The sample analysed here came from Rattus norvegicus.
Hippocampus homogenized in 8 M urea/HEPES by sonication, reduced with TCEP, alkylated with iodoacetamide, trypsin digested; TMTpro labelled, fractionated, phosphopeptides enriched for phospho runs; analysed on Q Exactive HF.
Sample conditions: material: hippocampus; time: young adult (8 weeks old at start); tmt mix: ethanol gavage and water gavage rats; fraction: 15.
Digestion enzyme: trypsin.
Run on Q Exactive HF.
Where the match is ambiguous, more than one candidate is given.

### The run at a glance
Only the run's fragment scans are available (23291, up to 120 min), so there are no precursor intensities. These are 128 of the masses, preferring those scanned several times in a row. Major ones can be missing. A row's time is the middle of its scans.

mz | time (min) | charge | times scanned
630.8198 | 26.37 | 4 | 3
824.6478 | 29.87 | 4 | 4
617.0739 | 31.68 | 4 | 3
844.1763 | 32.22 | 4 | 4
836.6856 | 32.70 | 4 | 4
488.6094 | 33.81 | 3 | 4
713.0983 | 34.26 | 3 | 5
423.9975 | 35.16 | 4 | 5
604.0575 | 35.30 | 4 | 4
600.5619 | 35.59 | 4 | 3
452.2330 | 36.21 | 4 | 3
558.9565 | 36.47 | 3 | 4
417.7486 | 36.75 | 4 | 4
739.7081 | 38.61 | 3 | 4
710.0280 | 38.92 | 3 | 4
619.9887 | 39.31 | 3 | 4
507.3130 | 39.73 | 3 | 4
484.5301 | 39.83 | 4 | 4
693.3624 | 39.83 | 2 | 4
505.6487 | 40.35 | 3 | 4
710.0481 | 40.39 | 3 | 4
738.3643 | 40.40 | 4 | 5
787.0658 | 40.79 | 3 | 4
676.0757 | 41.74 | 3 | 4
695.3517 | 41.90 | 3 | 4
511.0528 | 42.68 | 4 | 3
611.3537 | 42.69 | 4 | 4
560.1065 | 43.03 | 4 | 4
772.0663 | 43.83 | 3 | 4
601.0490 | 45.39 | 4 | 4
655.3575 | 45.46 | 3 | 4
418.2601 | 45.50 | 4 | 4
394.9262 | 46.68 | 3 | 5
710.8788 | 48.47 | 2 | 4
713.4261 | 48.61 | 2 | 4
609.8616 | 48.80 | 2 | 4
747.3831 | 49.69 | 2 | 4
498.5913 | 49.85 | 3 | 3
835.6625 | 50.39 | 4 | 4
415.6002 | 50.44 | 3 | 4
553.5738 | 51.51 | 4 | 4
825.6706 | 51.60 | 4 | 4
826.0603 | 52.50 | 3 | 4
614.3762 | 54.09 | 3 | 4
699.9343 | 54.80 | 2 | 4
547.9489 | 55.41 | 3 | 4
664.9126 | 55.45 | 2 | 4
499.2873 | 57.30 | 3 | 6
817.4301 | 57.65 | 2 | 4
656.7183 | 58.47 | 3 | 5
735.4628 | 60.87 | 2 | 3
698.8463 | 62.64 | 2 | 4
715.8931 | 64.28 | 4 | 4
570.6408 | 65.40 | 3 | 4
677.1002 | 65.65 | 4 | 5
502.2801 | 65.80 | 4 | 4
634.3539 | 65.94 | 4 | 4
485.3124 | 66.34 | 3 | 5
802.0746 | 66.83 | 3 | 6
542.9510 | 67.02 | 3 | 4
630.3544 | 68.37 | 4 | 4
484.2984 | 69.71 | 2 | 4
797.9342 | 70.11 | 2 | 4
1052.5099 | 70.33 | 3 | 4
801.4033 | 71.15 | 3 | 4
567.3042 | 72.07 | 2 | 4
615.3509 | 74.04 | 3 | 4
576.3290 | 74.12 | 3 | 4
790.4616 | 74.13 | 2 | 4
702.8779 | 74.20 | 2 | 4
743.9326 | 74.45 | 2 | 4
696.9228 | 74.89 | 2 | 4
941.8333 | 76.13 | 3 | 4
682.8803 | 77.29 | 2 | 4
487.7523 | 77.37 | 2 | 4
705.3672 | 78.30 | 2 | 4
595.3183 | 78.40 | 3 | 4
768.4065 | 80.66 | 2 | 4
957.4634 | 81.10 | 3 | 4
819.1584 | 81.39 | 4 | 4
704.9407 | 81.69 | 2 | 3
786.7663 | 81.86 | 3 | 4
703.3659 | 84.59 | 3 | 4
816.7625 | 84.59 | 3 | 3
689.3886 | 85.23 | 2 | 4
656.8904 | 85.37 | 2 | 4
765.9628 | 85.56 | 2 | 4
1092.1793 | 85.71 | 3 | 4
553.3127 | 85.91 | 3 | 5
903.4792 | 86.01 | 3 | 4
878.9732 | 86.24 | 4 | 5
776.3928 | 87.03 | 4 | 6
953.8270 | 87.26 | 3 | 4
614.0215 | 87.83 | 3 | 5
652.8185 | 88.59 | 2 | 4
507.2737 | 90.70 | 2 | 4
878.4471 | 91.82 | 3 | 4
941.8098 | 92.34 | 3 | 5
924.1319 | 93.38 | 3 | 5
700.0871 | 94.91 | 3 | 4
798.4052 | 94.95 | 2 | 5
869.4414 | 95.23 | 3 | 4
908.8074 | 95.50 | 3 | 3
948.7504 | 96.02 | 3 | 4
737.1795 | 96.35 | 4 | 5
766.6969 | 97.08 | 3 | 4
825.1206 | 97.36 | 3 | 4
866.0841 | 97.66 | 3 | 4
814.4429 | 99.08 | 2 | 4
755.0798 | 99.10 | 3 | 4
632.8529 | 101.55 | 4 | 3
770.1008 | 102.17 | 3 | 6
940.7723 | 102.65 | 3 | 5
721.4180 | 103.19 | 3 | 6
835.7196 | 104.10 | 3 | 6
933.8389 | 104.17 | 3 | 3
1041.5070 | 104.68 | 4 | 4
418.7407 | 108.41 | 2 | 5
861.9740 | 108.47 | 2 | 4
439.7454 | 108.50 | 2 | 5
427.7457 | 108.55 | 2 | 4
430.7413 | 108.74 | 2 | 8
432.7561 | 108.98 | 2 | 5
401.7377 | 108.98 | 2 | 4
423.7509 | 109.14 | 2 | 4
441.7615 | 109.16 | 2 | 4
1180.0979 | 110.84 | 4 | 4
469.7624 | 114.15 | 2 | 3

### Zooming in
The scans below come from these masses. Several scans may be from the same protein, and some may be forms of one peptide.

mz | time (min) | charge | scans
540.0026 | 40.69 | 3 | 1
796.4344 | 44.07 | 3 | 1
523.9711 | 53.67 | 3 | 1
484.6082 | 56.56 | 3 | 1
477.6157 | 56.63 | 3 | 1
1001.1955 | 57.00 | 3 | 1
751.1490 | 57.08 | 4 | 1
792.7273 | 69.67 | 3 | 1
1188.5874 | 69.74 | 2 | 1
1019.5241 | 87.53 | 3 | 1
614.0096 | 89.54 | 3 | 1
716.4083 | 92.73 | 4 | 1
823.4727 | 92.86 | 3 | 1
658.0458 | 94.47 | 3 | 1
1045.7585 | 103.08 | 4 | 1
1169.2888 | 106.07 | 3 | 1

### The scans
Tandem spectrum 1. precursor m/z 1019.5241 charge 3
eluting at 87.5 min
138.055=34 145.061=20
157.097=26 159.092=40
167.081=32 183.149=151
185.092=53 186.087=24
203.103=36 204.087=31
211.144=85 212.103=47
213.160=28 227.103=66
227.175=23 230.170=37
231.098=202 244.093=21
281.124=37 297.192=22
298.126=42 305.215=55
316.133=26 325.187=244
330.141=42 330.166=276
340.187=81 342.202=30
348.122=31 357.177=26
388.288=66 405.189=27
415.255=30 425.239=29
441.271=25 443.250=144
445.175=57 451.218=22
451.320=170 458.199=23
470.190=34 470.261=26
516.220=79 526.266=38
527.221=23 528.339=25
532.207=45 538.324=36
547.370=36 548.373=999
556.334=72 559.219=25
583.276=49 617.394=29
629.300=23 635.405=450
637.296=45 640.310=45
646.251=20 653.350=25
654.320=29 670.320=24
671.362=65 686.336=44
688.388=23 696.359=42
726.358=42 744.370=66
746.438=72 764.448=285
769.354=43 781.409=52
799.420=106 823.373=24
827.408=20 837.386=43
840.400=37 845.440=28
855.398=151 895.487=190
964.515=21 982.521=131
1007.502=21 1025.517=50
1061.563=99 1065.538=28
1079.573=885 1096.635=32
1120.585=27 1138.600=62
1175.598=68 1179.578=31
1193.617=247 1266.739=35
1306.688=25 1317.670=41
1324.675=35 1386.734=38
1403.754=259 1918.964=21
Proposed peptide: TEVLLDQPEIWGSGQPINPSMESPK(+304.21) - 99%
Source protein: SH3-containing GRB2-like protein 3-interacting protein 1 (Sgip1, P0DJJ3)
Annotation: 451.320 (y1), 548.373 (y2), 635.405 (y3), 764.448 (y4), 895.487 (y5), 982.521 (y6), 1079.573 (y7), 1193.617 (y8), 1403.754 (y10), 1918.964 (y15), 231.098 (b2), 330.166 (b3), 443.250 (b4), 556.334 (b5), 671.362 (b6), 799.420 (b7), 1025.517 (b9), 1138.600 (b10), 1324.675 (b11), 617.394 (y3-H2O), 746.438 (y4-H2O), 964.515 (y6-H2O), 1061.563 (y7-H2O), 1175.598 (y8-H2O), 1386.734 (y10-NH3), 425.239 (b4-H2O), 538.324 (b5-H2O), 653.350 (b6-H2O), 781.409 (b7-H2O), 1007.502 (b9-H2O), 1120.585 (b10-H2O), 203.103 (a2), 415.255 (a4), 528.339 (a5), 145.061 (internal GS), 157.097 (internal PS-CO), 167.081 (internal PS-H2O), 183.149 (internal PI-CO), 185.092 (internal PS), 186.087 (internal GQ), 211.144 (internal PI), 212.103 (internal NP), 213.160 (internal VL), 227.103 (internal PE), 227.175 (internal LL), 244.093 (internal DQ), 316.133 (internal PSM), 325.187 (internal PIN), 330.141 (internal GSGQ), 340.187 (internal PEI), 342.202 (internal EVL), 348.122 (internal SME), 357.177 (internal LDQ), 441.271 (internal VLLD), 445.175 (internal PSME), 470.190 (internal DQPE), 470.261 (internal LLDQ), 526.266 (internal PEIW), 532.207 (internal PSMES), 640.310 (internal PINPSM), 670.320 (internal PEIWGS), 159.092 (Imm-W), 305.215 (tag ion)

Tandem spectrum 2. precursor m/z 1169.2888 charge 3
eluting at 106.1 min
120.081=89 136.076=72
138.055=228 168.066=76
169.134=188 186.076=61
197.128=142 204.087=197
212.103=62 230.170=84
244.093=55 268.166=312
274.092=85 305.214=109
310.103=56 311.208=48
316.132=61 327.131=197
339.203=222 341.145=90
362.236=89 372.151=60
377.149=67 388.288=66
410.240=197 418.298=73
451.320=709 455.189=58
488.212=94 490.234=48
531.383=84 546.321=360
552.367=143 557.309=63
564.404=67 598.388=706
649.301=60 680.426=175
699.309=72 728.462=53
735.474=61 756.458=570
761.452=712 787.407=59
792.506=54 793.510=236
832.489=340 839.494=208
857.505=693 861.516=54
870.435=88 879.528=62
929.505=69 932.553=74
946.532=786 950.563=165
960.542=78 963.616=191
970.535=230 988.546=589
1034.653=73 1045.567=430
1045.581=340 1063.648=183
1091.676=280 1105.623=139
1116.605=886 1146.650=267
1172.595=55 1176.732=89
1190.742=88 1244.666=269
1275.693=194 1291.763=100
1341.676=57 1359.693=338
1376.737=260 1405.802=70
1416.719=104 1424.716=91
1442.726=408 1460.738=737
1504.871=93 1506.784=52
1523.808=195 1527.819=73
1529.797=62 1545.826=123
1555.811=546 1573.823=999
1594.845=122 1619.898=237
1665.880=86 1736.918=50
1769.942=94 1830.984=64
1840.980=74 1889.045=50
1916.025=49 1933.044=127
Proposed peptide: (+304.21)-GPSPLTMGAQDTLPVAAAFTETVNAYFK(+304.21) - 99%
Source protein: SH3-containing GRB2-like protein 3-interacting protein 1 (Sgip1, P0DJJ3)
Annotation: 451.320 (y1), 598.388 (y2), 761.452 (y3), 832.489 (y4), 946.532 (y5), 1146.650 (y7), 1275.693 (y8), 1376.737 (y9), 1523.808 (y10), 1594.845 (y11), 1665.880 (y12), 1736.918 (y13), 1933.044 (y15), 362.236 (b1), 546.321 (b3), 756.458 (b5), 857.505 (b6), 988.546 (b7), 1045.567 (b8), 1116.605 (b9), 1244.666 (b10), 1359.693 (b11), 1460.738 (b12), 1573.823 (b13), 1769.942 (b15), 1840.980 (b16), 929.505 (y5-NH3), 1506.784 (y10-NH3), 1916.025 (y15-NH3), 839.494 (b6-H2O), 970.535 (b7-H2O), 1341.676 (b11-H2O), 1442.726 (b12-H2O), 1555.811 (b13-H2O), 728.462 (a5), 1545.826 (a13), 169.134 (internal PV-CO), 197.128 (internal PV), 244.093 (internal QD), 268.166 (internal PVA), 339.203 (internal PVAA), 372.151 (internal GAQD), 410.240 (internal PVAAA), 557.309 (internal PVAAAF), 120.081 (Imm-F), 136.076 (Imm-Y), 305.214 (tag ion)

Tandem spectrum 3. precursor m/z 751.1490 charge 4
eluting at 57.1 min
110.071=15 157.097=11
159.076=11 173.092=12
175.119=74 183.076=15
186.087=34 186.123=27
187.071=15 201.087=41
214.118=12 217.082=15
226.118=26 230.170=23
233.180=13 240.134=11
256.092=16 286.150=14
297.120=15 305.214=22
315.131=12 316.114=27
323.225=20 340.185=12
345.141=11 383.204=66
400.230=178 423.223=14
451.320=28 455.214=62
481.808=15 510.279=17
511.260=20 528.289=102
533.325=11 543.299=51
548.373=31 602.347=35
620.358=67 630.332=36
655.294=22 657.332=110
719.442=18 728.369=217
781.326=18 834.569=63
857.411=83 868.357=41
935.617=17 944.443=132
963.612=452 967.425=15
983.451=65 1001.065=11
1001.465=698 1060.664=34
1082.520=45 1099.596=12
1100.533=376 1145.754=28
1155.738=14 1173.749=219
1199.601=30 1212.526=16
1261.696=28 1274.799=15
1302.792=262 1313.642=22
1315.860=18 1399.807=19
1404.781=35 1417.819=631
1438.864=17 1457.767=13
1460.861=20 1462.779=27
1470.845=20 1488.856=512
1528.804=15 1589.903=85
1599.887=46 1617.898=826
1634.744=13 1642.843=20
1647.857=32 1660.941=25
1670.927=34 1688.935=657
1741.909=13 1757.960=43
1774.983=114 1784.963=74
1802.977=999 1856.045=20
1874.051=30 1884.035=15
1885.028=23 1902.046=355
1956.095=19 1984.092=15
Proposed peptide: (+304.21)-PK(+304.21)EPLEDAEANVVGSEAEQPQR - 80%; (+304.21)-K(+304.21)PEPLEDAEANVVGSEAEQPQR - 15%
Two adjacent residues could be the other way round.
Source protein: Neurabin-1 (Ppp1r9a, O35867), if the peptide is right
Annotation, taking the likeliest candidate: 175.119 (y1), 400.230 (y3), 528.289 (y4), 657.332 (y5), 728.369 (y6), 857.411 (y7), 944.443 (y8), 1001.465 (y9), 1100.533 (y10), 1199.601 (y11), 1313.642 (y12), 834.569 (b2), 963.612 (b3), 1060.664 (b4), 1173.749 (b5), 1302.792 (b6), 1417.819 (b7), 1488.856 (b8), 1617.898 (b9), 1688.935 (b10), 1802.977 (b11), 1902.046 (b12), 1001.065 (b13 2+), 286.150 (y2-NH3), 383.204 (y3-NH3), 510.279 (y4-H2O), 511.260 (y4-NH3), 983.451 (y9-H2O), 1082.520 (y10-H2O), 1155.738 (b5-H2O), 1399.807 (b7-H2O), 1470.845 (b8-H2O), 1599.887 (b9-H2O), 1670.927 (b10-H2O), 1784.963 (b11-H2O), 1884.035 (b12-H2O), 1885.028 (b12-NH3), 1984.092 (b13-NH3), 935.617 (a3), 1145.754 (a5), 1274.799 (a6), 1460.861 (a8), 1589.903 (a9), 1660.941 (a10), 1774.983 (a11), 1874.051 (a12), 157.097 (internal VG), 159.076 (internal DA-CO), 173.092 (internal AE-CO), 183.076 (internal AE-H2O), 186.087 (internal AN), 186.123 (internal NV-CO), 187.071 (internal DA), 201.087 (internal AE), 214.118 (internal NV), 217.082 (internal SE), 226.118 (internal QP), 297.120 (internal EAN-H2O), 315.131 (internal EAN), 316.114 (internal EDA), 340.185 (internal EPL), 345.141 (internal GSEA), 455.214 (internal PLED), 655.294 (internal PLEDAE), 305.214 (tag ion)

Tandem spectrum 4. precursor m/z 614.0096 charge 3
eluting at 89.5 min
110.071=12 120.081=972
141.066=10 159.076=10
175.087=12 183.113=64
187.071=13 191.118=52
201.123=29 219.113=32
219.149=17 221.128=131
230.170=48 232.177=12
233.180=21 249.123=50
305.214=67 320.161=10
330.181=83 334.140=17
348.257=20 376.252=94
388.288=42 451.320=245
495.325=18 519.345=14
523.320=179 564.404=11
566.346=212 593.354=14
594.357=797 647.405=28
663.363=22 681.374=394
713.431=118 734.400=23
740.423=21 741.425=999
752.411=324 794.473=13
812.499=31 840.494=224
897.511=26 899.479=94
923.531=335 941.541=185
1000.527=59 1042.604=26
Proposed peptide: (+304.21)-AFAFVTFADDK(+304.21) - 99%
Source protein: TAR DNA-binding protein 43 (Tardbp, A0A8I6GLU8)
Annotation: 451.320 (y1), 566.346 (y2), 681.374 (y3), 752.411 (y4), 899.479 (y5), 1000.527 (y6), 376.252 (b1), 523.320 (b2), 594.357 (b3), 741.425 (b4), 840.494 (b5), 941.541 (b6), 663.363 (y3-H2O), 734.400 (y4-H2O), 923.531 (b6-H2O), 348.257 (a1), 495.325 (a2), 713.431 (a4), 812.499 (a5), 159.076 (internal AD-CO), 183.113 (internal VT-H2O), 187.071 (internal AD), 191.118 (internal FA-CO), 201.123 (internal VT), 219.113 (internal FA), 221.128 (internal TF-CO), 249.123 (internal TF), 320.161 (internal TFA), 334.140 (internal FAD), 120.081 (Imm-F), 305.214 (tag ion)

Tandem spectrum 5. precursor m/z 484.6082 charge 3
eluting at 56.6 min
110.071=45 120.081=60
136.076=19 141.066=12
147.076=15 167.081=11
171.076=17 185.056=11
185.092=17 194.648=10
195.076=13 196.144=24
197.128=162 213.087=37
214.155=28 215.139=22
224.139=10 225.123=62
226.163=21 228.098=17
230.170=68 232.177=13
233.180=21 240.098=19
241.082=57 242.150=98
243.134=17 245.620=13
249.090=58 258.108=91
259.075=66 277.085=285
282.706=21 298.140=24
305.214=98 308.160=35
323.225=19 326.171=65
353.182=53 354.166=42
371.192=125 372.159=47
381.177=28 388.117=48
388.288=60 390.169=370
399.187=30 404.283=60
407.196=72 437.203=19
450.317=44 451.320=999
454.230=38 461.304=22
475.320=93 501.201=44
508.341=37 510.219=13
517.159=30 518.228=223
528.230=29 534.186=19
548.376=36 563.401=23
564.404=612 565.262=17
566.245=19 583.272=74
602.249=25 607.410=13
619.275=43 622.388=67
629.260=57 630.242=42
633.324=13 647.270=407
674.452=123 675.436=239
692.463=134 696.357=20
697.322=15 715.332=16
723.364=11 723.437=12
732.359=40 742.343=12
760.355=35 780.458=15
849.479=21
Proposed peptide: M(+15.99)ELQEIQLK(+304.21) - 50%; M(+15.99)EIQEIQLK(+304.21) - 50%
The sequence fits with Ile and with Leu.
Source protein: Tropomyosin alpha-3 chain (Tpm3, Q63610) (or a close relative)
Annotation, taking the likeliest candidate: 451.320 (y1), 226.163 (y1 2+), 564.404 (y2), 282.706 (y2 2+), 692.463 (y3), 277.085 (b2), 390.169 (b3), 518.228 (b4), 647.270 (b5), 760.355 (b6), 674.452 (y3-H2O), 675.436 (y3-NH3), 213.087 (b2-CH4SO), 259.075 (b2-H2O), 326.171 (b3-CH4SO), 372.159 (b3-H2O), 454.230 (b4-CH4SO), 501.201 (b4-NH3), 583.272 (b5-CH4SO), 629.260 (b5-H2O), 630.242 (b5-NH3), 696.357 (b6-CH4SO), 742.343 (b6-H2O), 249.090 (a2), 619.275 (a5), 732.359 (a6), 214.155 (internal LQ-CO), 215.139 (internal EL-CO), 225.123 (internal EL-H2O), 240.098 (internal QE-H2O), 242.150 (internal LQ), 243.134 (internal EL), 258.108 (internal QE), 353.182 (internal ELQ-H2O), 371.192 (internal ELQ), 305.214 (tag ion)

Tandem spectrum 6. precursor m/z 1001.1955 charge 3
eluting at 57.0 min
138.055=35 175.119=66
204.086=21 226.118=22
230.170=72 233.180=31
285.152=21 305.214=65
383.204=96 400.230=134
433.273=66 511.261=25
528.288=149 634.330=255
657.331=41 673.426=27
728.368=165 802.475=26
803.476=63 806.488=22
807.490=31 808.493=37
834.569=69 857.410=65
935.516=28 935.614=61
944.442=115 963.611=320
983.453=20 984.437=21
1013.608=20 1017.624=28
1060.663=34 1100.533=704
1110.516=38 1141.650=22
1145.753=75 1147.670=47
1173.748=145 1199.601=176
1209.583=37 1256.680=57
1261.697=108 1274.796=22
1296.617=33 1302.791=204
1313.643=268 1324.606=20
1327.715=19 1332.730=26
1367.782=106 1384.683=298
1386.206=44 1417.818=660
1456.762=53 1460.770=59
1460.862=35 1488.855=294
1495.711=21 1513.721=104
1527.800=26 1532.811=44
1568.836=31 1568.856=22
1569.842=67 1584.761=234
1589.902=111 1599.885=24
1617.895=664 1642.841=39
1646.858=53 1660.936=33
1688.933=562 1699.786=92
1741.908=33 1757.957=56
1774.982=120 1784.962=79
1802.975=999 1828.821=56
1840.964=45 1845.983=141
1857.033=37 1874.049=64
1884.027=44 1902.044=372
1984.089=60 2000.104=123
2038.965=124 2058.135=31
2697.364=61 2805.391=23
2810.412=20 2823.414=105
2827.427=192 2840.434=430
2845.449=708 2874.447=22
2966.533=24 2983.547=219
Proposed peptide: (+304.21)-PK(+304.21)EPLEDAEANVVGSEAEQPQR - 99%
Source protein: Neurabin-1 (Ppp1r9a, O35867)
Annotation: 175.119 (y1), 400.230 (y3), 528.288 (y4), 657.331 (y5), 728.368 (y6), 857.410 (y7), 944.442 (y8), 1100.533 (y10), 1199.601 (y11), 1313.643 (y12), 1384.683 (y13), 1513.721 (y14), 1584.761 (y15), 1699.786 (y16), 1828.821 (y17), 2038.965 (y19), 834.569 (b2), 963.611 (b3), 1060.663 (b4), 1173.748 (b5), 1302.791 (b6), 1417.818 (b7), 1488.855 (b8), 1617.895 (b9), 1688.933 (b10), 1802.975 (b11), 1902.044 (b12), 2058.135 (b14), 383.204 (y3-NH3), 511.261 (y4-NH3), 983.453 (y9-H2O), 984.437 (y9-NH3), 1296.617 (y12-NH3), 1495.711 (y14-H2O), 1599.885 (b9-H2O), 1784.962 (b11-H2O), 1884.027 (b12-H2O), 1984.089 (b13-NH3), 2810.412 (b21-NH3), 935.614 (a3), 1145.753 (a5), 1274.796 (a6), 1460.862 (a8), 1589.902 (a9), 1660.936 (a10), 1774.982 (a11), 1874.049 (a12), 226.118 (internal QP), 305.214 (tag ion)

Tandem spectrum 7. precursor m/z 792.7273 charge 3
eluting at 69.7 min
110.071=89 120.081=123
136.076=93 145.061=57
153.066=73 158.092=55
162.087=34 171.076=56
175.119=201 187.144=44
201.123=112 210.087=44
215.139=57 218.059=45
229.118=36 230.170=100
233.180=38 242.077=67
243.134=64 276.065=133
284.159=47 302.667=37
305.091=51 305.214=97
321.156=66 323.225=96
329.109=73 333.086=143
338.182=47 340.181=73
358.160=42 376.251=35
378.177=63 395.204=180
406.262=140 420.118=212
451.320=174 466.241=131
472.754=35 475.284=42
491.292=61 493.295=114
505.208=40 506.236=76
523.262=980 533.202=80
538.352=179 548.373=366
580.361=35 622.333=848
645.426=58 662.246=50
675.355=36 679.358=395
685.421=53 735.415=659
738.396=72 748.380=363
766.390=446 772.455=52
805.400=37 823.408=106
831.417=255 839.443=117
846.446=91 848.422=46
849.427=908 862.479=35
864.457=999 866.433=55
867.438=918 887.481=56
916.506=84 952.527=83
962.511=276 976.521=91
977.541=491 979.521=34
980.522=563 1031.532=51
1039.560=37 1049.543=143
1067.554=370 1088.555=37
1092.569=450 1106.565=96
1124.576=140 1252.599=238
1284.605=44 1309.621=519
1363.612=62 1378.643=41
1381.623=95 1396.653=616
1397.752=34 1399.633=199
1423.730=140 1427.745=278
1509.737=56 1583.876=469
Proposed peptide: (+304.21)-TSEGSTLSGC(+57.02)DIELVGAGYR - 99%
Source protein: SH3-containing GRB2-like protein 3-interacting protein 1 (Sgip1, P0DJJ3)
Annotation: 175.119 (y1), 338.182 (y2), 395.204 (y3), 466.241 (y4), 523.262 (y5), 735.415 (y7), 864.457 (y8), 977.541 (y9), 1092.569 (y10), 1252.599 (y11), 1309.621 (y12), 1396.653 (y13), 1509.737 (y14), 406.262 (b1), 493.295 (b2), 622.333 (b3), 679.358 (b4), 766.390 (b5), 867.438 (b6), 980.522 (b7), 1067.554 (b8), 1124.576 (b9), 1284.605 (b10), 1399.633 (b11), 158.092 (y1-NH3), 321.156 (y2-NH3), 378.177 (y3-NH3), 506.236 (y5-NH3), 846.446 (y8-H2O), 1378.643 (y13-H2O), 475.284 (b2-H2O), 748.380 (b5-H2O), 962.511 (b7-H2O), 1049.543 (b8-H2O), 1106.565 (b9-H2O), 1381.623 (b11-H2O), 738.396 (a5), 839.443 (a6), 952.527 (a7), 1039.560 (a8), 145.061 (internal GS), 187.144 (internal TL-CO), 201.123 (internal LS), 215.139 (internal TL), 218.059 (internal GC(+57.02)), 229.118 (internal DI), 243.134 (internal IE), 276.065 (internal C(+57.02)D), 305.091 (internal SGC(+57.02)), 333.086 (internal GC(+57.02)D), 358.160 (internal DIE), 420.118 (internal SGC(+57.02)D), 136.076 (Imm-Y), 305.214 (tag ion)

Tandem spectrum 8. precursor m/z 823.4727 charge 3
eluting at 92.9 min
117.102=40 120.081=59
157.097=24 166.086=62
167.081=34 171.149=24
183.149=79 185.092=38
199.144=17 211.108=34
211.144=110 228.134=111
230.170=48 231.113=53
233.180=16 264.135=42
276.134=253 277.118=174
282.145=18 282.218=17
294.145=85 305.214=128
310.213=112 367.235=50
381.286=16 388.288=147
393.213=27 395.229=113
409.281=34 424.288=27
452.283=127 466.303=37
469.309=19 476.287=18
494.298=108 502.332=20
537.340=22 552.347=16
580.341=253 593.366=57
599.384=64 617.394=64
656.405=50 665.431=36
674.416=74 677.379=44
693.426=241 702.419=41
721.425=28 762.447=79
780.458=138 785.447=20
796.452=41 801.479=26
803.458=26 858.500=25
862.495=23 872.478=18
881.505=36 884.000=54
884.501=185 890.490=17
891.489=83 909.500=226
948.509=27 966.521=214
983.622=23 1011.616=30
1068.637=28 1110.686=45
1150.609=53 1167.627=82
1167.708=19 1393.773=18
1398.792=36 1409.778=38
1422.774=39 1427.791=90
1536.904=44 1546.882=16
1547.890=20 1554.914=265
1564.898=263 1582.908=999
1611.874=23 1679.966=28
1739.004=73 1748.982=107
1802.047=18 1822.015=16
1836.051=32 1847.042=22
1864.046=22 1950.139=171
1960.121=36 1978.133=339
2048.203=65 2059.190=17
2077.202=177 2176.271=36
Proposed peptide: (+304.21)-FQLSEGPSK(+304.21)PSPLVVQF - 99%
Source protein: SH3-containing GRB2-like protein 3-interacting protein 1 (Sgip1, P0DJJ3)
Annotation: 166.086 (y1), 294.145 (y2), 393.213 (y3), 702.419 (y6), 452.283 (b1), 580.341 (b2), 693.426 (b3), 780.458 (b4), 909.500 (b5), 966.521 (b6), 1150.609 (b8), 1582.908 (b9), 1679.966 (b10), 884.000 (b11 2+), 1864.046 (b12), 276.134 (y2-H2O), 277.118 (y2-NH3), 762.447 (b4-H2O), 891.489 (b5-H2O), 948.509 (b6-H2O), 1564.898 (b9-H2O), 1748.982 (b11-H2O), 2059.190 (b14-NH3), 424.288 (a1), 552.347 (a2), 665.431 (a3), 881.505 (a5), 1554.914 (a9), 1836.051 (a12), 157.097 (internal PS-CO), 167.081 (internal PS-H2O), 171.149 (internal VV-CO), 183.149 (internal PL-CO), 185.092 (internal PS), 199.144 (internal VV), 211.144 (internal PL), 228.134 (internal VQ), 264.135 (internal PSP-H2O), 282.145 (internal PSP), 310.213 (internal PLV), 395.229 (internal PSPL), 409.281 (internal PLVV), 494.298 (internal PSPLV), 537.340 (internal PLVVQ), 593.366 (internal PSPLVV), 599.384 (internal PSK(+304.21)-H2O), 617.394 (internal PSK(+304.21)), 674.416 (internal GPSK(+304.21)), 801.479 (internal PSK(+304.21)PS), 120.081 (Imm-F), 305.214 (tag ion)

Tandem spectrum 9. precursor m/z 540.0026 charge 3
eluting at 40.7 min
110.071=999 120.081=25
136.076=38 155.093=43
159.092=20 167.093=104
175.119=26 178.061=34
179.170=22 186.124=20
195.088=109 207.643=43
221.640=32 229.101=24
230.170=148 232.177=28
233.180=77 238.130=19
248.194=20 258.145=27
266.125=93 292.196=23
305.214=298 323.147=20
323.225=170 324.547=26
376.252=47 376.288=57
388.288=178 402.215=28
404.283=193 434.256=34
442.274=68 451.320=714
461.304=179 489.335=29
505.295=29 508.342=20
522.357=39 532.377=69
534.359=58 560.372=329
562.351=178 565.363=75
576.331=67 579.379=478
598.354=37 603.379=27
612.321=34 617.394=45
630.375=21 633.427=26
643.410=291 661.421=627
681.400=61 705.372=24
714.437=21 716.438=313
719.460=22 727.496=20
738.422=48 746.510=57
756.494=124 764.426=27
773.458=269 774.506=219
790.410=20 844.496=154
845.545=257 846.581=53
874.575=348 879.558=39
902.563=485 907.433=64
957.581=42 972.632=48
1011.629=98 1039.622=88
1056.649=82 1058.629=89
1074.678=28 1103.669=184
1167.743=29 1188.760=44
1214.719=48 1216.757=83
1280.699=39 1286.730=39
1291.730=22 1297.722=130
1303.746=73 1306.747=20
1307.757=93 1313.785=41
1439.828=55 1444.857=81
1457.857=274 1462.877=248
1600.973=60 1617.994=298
Proposed peptide: (+304.21)-VGVTLAGHQK(+304.21) - 99%
Source protein: receptor protein-tyrosine kinase (Ephb2, F1MAJ0)
Annotation: 451.320 (y1), 579.379 (y2), 716.438 (y3), 773.458 (y4), 844.496 (y5), 957.581 (y6), 1058.629 (y7), 1214.719 (y9), 404.283 (b1), 461.304 (b2), 560.372 (b3), 661.421 (b4), 774.506 (b5), 845.545 (b6), 902.563 (b7), 1039.622 (b8), 562.351 (y2-NH3), 643.410 (b4-H2O), 756.494 (b5-H2O), 376.288 (a1), 532.377 (a3), 633.427 (a4), 746.510 (a5), 1011.629 (a8), 1617.994 (prec), 167.093 (internal GH-CO), 195.088 (internal GH), 238.130 (internal HQ-CO), 258.145 (internal GVT), 266.125 (internal HQ), 323.147 (internal GHQ), 110.071 (Imm-H), 305.214 (tag ion)

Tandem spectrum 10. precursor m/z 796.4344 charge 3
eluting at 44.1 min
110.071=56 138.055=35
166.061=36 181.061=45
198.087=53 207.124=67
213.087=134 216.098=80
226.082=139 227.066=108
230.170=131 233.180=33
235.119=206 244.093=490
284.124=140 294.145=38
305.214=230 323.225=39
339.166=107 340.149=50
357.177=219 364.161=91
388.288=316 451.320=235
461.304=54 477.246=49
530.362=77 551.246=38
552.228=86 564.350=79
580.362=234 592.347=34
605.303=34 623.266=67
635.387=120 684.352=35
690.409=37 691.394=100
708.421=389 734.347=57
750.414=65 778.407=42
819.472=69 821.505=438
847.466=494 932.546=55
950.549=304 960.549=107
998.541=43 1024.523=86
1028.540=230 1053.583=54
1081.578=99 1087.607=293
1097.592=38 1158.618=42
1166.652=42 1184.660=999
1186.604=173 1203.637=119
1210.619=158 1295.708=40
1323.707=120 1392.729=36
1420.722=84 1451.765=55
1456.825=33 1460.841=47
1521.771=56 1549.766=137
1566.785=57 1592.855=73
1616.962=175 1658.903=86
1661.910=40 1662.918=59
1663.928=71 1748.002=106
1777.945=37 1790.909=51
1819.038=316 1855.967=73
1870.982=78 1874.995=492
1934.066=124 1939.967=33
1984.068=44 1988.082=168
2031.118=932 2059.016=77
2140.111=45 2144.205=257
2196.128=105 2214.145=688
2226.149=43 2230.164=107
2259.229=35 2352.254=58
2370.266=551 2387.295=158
Proposed peptide: QDLPDAMK(+304.21)PHEIQEK(+304.21) - 99%
Source protein: ADP-ribosylation factor 6 (Arf6, P62332)
Annotation: 451.320 (y1), 580.362 (y2), 708.421 (y3), 821.505 (y4), 950.549 (y5), 1087.607 (y6), 1184.660 (y7), 1616.962 (y8), 1748.002 (y9), 1819.038 (y10), 1934.066 (y11), 2031.118 (y12), 2144.205 (y13), 2259.229 (y14), 244.093 (b2), 357.177 (b3), 1203.637 (b8), 1566.785 (b11), 690.409 (y3-H2O), 691.394 (y3-NH3), 932.546 (y5-H2O), 1166.652 (y7-H2O), 226.082 (b2-H2O), 227.066 (b2-NH3), 339.166 (b3-H2O), 340.149 (b3-NH3), 551.246 (b5-H2O), 552.228 (b5-NH3), 623.266 (b6-NH3), 1186.604 (b8-NH3), 1420.722 (b10-NH3), 1549.766 (b11-NH3), 1790.909 (b13-NH3), 216.098 (a2), 2387.295 (prec), 207.124 (internal PH-CO), 213.087 (internal PD), 235.119 (internal PH), 284.124 (internal PDA), 364.161 (internal PHE), 477.246 (internal PHEI), 530.362 (internal K(+304.21)P), 564.350 (internal MK(+304.21)), 605.303 (internal PHEIQ), 635.387 (internal AMK(+304.21)), 734.347 (internal PHEIQE), 750.414 (internal DAMK(+304.21)), 847.466 (internal PDAMK(+304.21)), 110.071 (Imm-H), 305.214 (tag ion)

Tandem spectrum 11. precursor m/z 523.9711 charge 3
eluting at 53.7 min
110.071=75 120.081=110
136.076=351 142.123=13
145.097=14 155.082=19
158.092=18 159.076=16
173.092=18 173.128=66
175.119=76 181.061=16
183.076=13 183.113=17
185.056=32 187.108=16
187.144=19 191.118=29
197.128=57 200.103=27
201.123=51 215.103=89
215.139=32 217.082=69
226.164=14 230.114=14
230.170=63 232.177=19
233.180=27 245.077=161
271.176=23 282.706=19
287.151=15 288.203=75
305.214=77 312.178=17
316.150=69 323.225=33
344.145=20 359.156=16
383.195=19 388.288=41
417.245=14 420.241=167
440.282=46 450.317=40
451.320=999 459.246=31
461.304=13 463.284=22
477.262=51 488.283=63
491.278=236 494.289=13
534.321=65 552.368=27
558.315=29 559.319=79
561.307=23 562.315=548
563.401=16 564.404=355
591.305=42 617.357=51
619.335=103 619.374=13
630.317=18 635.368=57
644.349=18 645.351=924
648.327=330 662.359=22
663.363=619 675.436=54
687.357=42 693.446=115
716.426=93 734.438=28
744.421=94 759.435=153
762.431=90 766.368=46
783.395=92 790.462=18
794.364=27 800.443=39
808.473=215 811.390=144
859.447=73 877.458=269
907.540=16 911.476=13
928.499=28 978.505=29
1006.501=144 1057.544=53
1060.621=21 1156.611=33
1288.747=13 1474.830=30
Proposed peptide: (+304.21)-N(+0.98)AATVDELK(+304.21) - 99%
Source protein: SH3-containing GRB2-like protein 3-interacting protein 1 (Sgip1, P0DJJ3)
Annotation: 451.320 (y1), 226.164 (y1 2+), 564.404 (y2), 282.706 (y2 2+), 693.446 (y3), 808.473 (y4), 907.540 (y5), 420.241 (b1), 491.278 (b2), 562.315 (b3), 663.363 (b4), 762.431 (b5), 877.458 (b6), 1006.501 (b7), 675.436 (y3-H2O), 790.462 (y4-H2O), 645.351 (b4-H2O), 744.421 (b5-H2O), 859.447 (b6-H2O), 463.284 (a2), 534.321 (a3), 635.368 (a4), 734.438 (a5), 978.505 (a7), 145.097 (internal AT-CO), 155.082 (internal AT-H2O), 173.092 (internal AT), 173.128 (internal TV-CO), 183.113 (internal TV-H2O), 187.108 (internal VD-CO), 201.123 (internal TV), 215.103 (internal VD), 217.082 (internal DE-CO), 245.077 (internal DE), 316.150 (internal TVD), 344.145 (internal VDE), 305.214 (tag ion)

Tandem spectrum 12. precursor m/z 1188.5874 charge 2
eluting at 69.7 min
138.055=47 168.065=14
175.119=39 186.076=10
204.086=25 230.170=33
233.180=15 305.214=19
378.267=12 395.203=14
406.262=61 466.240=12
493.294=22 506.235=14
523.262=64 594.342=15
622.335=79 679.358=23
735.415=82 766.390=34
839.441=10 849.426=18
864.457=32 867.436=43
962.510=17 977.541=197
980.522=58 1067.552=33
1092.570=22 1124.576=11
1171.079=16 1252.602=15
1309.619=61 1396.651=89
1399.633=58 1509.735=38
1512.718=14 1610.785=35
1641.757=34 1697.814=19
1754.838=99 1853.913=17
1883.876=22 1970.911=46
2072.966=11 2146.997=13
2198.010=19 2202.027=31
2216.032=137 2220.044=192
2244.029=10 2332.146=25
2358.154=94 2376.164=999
The same neutral mass as scan 7, at another charge and at about the same time. Recurring here: that scan's y7, y8, y9, y10, y11, y12, y13 and y14.
Proposed peptide: (+304.21)-TSEGSTLSGC(+57.02)DIELVGAGYR - 99%
Source protein: SH3-containing GRB2-like protein 3-interacting protein 1 (Sgip1, P0DJJ3)
Annotation: 175.119 (y1), 395.203 (y3), 466.240 (y4), 523.262 (y5), 735.415 (y7), 864.457 (y8), 977.541 (y9), 1092.570 (y10), 1252.602 (y11), 1309.619 (y12), 1396.651 (y13), 1509.735 (y14), 1610.785 (y15), 1697.814 (y16), 1883.876 (y18), 1970.911 (y19), 406.262 (b1), 493.294 (b2), 622.335 (b3), 679.358 (b4), 766.390 (b5), 867.436 (b6), 980.522 (b7), 1067.552 (b8), 1124.576 (b9), 1399.633 (b11), 1512.718 (b12), 1641.757 (b13), 1754.838 (b14), 1853.913 (b15), 506.235 (y5-NH3), 962.510 (b7-H2O), 378.267 (a1), 594.342 (a3), 839.441 (a6), 2376.164 (prec), 305.214 (tag ion)

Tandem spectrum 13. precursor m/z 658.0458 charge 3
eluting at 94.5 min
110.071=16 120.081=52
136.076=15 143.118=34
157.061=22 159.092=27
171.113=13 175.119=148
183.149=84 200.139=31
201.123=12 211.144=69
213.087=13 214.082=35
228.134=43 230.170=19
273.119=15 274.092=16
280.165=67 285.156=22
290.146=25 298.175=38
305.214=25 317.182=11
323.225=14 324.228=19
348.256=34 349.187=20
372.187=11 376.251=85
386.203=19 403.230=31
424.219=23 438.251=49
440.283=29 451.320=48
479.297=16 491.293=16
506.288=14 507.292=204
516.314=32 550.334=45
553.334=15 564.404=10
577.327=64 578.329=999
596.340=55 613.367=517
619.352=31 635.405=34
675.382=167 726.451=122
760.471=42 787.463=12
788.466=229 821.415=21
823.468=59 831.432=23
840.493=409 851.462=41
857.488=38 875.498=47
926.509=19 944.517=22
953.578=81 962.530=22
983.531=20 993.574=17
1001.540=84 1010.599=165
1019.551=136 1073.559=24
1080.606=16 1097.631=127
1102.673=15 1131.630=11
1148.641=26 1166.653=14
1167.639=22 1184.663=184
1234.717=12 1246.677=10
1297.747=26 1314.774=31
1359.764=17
Proposed peptide: (+304.21)-AMAPLSSGINLPLLDR - 99%
Source protein: receptor protein-tyrosine kinase (Ephb2, F1MAJ0)
Annotation: 175.119 (y1), 290.146 (y2), 403.230 (y3), 516.314 (y4), 613.367 (y5), 726.451 (y6), 840.493 (y7), 953.578 (y8), 1010.599 (y9), 1097.631 (y10), 1184.663 (y11), 1297.747 (y12), 376.251 (b1), 507.292 (b2), 578.329 (b3), 675.382 (b4), 788.466 (b5), 875.498 (b6), 962.530 (b7), 1019.551 (b8), 1246.677 (b10), 1359.764 (b11), 273.119 (y2-NH3), 386.203 (y3-NH3), 596.340 (y5-NH3), 823.468 (y7-NH3), 993.574 (y9-NH3), 1080.606 (y10-NH3), 1166.653 (y11-H2O), 1167.639 (y11-NH3), 857.488 (b6-H2O), 944.517 (b7-H2O), 1001.540 (b8-H2O), 348.256 (a1), 479.297 (a2), 550.334 (a3), 760.471 (a5), 143.118 (internal GI-CO), 171.113 (internal GI), 183.149 (internal PL-CO), 200.139 (internal IN-CO), 201.123 (internal LS), 211.144 (internal PL), 228.134 (internal IN), 280.165 (internal PLS-H2O), 285.156 (internal GIN), 298.175 (internal PLS), 324.228 (internal LPL), 372.187 (internal SGIN), 305.214 (tag ion)

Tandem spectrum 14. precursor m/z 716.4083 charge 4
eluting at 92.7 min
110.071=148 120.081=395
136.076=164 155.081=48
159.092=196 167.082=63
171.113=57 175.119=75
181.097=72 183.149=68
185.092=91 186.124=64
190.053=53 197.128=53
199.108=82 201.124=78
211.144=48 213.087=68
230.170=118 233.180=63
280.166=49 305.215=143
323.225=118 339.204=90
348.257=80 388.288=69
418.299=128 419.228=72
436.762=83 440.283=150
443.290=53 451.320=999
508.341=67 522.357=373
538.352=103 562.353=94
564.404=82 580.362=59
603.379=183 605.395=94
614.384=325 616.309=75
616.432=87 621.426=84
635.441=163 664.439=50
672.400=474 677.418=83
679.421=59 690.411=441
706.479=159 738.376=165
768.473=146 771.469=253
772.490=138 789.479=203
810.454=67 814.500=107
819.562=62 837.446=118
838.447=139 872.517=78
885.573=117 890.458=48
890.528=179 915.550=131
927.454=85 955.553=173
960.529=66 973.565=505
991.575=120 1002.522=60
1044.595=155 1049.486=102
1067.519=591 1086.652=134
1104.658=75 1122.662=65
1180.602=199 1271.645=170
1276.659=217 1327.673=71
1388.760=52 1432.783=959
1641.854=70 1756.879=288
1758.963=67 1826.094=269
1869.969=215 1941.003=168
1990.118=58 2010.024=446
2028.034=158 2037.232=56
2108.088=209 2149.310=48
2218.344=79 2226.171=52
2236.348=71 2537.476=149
Proposed peptide: (+304.21)-LGQSVTTIPTVGFNVETVTYK(+304.21) - 99%
Source protein: ADP-ribosylation factor 6 (Arf6, P62332)
Annotation: 451.320 (y1), 614.384 (y2), 814.500 (y4), 915.550 (y5), 1044.595 (y6), 1758.963 (y13), 418.299 (b1), 603.379 (b3), 690.411 (b4), 789.479 (b5), 890.528 (b6), 991.575 (b7), 1104.658 (b8), 672.400 (b4-H2O), 771.469 (b5-H2O), 872.517 (b6-H2O), 973.565 (b7-H2O), 1086.652 (b8-H2O), 616.309 (internal PTVGFN), 120.081 (Imm-F), 136.076 (Imm-Y), 305.215 (tag ion)

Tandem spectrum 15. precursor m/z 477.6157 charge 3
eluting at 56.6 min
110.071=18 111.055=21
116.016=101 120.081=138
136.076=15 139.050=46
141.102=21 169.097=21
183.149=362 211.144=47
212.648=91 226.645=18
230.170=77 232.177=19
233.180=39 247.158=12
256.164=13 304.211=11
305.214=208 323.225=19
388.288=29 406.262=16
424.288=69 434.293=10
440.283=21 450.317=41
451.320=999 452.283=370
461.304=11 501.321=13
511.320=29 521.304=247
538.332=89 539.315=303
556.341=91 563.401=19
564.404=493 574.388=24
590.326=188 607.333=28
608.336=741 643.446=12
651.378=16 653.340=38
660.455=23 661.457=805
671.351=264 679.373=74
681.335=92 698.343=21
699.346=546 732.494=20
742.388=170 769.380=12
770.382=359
Proposed peptide: (+304.21)-FSC(+57.02)APIK(+304.21) - 90%; (+304.21)-FSC(+57.02)APLK(+304.21) - 10%
The sequence fits with Ile and with Leu.
Source protein: Neurabin-1 (Ppp1r9a, O35867)
Annotation, taking the likeliest candidate: 451.320 (y1), 564.404 (y2), 661.457 (y3), 732.494 (y4), 452.283 (b1), 539.315 (b2), 699.346 (b3), 770.382 (b4), 434.293 (y1-NH3), 643.446 (y3-H2O), 521.304 (b2-H2O), 681.335 (b3-H2O), 424.288 (a1), 511.320 (a2), 671.351 (a3), 742.388 (a4), 141.102 (internal AP-CO), 169.097 (internal AP), 183.149 (internal PI-CO), 211.144 (internal PI), 120.081 (Imm-F), 305.214 (tag ion)

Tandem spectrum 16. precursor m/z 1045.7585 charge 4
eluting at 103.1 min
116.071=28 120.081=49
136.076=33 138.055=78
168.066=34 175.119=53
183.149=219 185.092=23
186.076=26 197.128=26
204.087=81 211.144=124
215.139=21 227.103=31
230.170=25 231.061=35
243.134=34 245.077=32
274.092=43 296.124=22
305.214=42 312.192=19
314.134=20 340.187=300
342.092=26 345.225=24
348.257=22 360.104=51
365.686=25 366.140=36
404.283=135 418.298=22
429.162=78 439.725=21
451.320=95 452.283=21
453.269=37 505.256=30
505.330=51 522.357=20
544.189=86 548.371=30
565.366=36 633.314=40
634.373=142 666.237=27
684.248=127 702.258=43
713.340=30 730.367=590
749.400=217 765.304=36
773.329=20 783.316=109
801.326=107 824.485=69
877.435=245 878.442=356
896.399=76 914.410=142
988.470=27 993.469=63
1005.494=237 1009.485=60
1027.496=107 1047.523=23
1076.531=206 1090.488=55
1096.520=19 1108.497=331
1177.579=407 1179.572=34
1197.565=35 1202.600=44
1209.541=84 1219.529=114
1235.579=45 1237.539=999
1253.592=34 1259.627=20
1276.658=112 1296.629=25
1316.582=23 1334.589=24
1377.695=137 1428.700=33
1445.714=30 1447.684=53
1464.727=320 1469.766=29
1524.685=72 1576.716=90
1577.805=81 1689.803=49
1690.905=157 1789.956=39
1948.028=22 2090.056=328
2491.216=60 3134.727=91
Proposed peptide: (+304.21)-VTEDEN(+0.98)DEPIEIPSEDDGTVLLSTVTAQFPGAC(+57.02)GLR - 99%
Source protein: TAR DNA-binding protein 43 (Tardbp, A0A8I6GLU8)
Annotation: 175.119 (y1), 345.225 (y3), 505.256 (y4), 633.314 (y6), 730.367 (y7), 365.686 (y7 2+), 877.435 (y8), 1005.494 (y9), 1076.531 (y10), 1177.579 (y11), 1276.658 (y12), 1377.695 (y13), 1464.727 (y14), 1577.805 (y15), 1690.905 (y16), 1789.956 (y17), 1948.028 (y19), 2491.216 (y24), 404.283 (b1), 505.330 (b2), 634.373 (b3), 749.400 (b4), 878.442 (b5), 993.469 (b6), 1108.497 (b7), 1237.539 (b8), 1334.589 (b9), 1447.684 (b10), 1576.716 (b11), 1689.803 (b12), 713.340 (y7-NH3), 988.470 (y9-NH3), 1259.627 (y12-NH3), 1090.488 (b7-H2O), 1219.529 (b8-H2O), 1316.582 (b9-H2O), 1209.541 (a8), 183.149 (internal PI-CO), 185.092 (internal PS), 211.144 (internal PI), 215.139 (internal IE-CO), 227.103 (internal EP), 231.061 (internal N(+0.98)D), 243.134 (internal IE), 245.077 (internal ED), 296.124 (internal PSE-H2O), 314.134 (internal PSE), 340.187 (internal EPI), 342.092 (internal DEN(+0.98)-H2O), 360.104 (internal DEN(+0.98)), 429.162 (internal PSED), 453.269 (internal PIEI), 544.189 (internal PSEDD), 120.081 (Imm-F), 305.214 (tag ion)

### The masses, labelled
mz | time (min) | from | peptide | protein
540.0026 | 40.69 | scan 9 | (+304.21)-VGVTLAGHQK(+304.21) | Ephb2
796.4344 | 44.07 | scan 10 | QDLPDAMK(+304.21)PHEIQEK(+304.21) | Arf6
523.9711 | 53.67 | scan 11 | (+304.21)-N(+0.98)AATVDELK(+304.21) | Sgip1
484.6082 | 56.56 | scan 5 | M(+15.99)ELQEIQLK(+304.21) (I or L uncertain) | Tpm3 (or a close relative)
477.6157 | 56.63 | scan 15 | (+304.21)-FSC(+57.02)APIK(+304.21) | Ppp1r9a
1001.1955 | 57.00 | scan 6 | (+304.21)-PK(+304.21)EPLEDAEANVVGSEAEQPQR | Ppp1r9a
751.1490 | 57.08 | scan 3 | (+304.21)-PK(+304.21)EPLEDAEANVVGSEAEQPQR (uncertain) | Ppp1r9a, if the peptide is right
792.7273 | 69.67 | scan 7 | (+304.21)-TSEGSTLSGC(+57.02)DIELVGAGYR | Sgip1
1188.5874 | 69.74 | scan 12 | (+304.21)-TSEGSTLSGC(+57.02)DIELVGAGYR | Sgip1
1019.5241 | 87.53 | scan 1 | TEVLLDQPEIWGSGQPINPSMESPK(+304.21) | Sgip1
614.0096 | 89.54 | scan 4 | (+304.21)-AFAFVTFADDK(+304.21) | Tardbp
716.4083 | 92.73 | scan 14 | (+304.21)-LGQSVTTIPTVGFNVETVTYK(+304.21) | Arf6
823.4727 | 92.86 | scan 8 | (+304.21)-FQLSEGPSK(+304.21)PSPLVVQF | Sgip1
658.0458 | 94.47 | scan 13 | (+304.21)-AMAPLSSGINLPLLDR | Ephb2
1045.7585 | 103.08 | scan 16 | (+304.21)-VTEDEN(+0.98)DEPIEIPSEDDGTVLLSTVTAQFPGAC(+57.02)GLR | Tardbp
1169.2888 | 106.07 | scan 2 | (+304.21)-GPSPLTMGAQDTLPVAAAFTETVNAYFK(+304.21) | Sgip1

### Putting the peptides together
- Scans 1, 2, 7, 8, 11 and 12: 5 peptides of SH3-containing GRB2-like protein 3-interacting protein 1 (Sgip1, P0DJJ3). These scans cover residues 132-140, 214-238, 547-574 and 774-810 of its 827 residues.
- Scans 4 and 16: 2 peptides of TAR DNA-binding protein 43 (Tardbp, A0A8I6GLU8). These scans cover residues 7-42 and 228-238 of its 414 residues.
- Scans 6 and 15: 2 peptides of Neurabin-1 (Ppp1r9a, O35867). These scans cover residues 340-361 and 460-466 of its 1095 residues. Scan 3 may belong here too.
- Scans 9 and 13: 2 peptides of receptor protein-tyrosine kinase (Ephb2, F1MAJ0). These scans cover residues 1006-1021 and 1070-1079 of its 1100 residues.
- Scans 10 and 14: 2 peptides of ADP-ribosylation factor 6 (Arf6, P62332). These scans cover residues 35-55 and 124-138 of its 175 residues.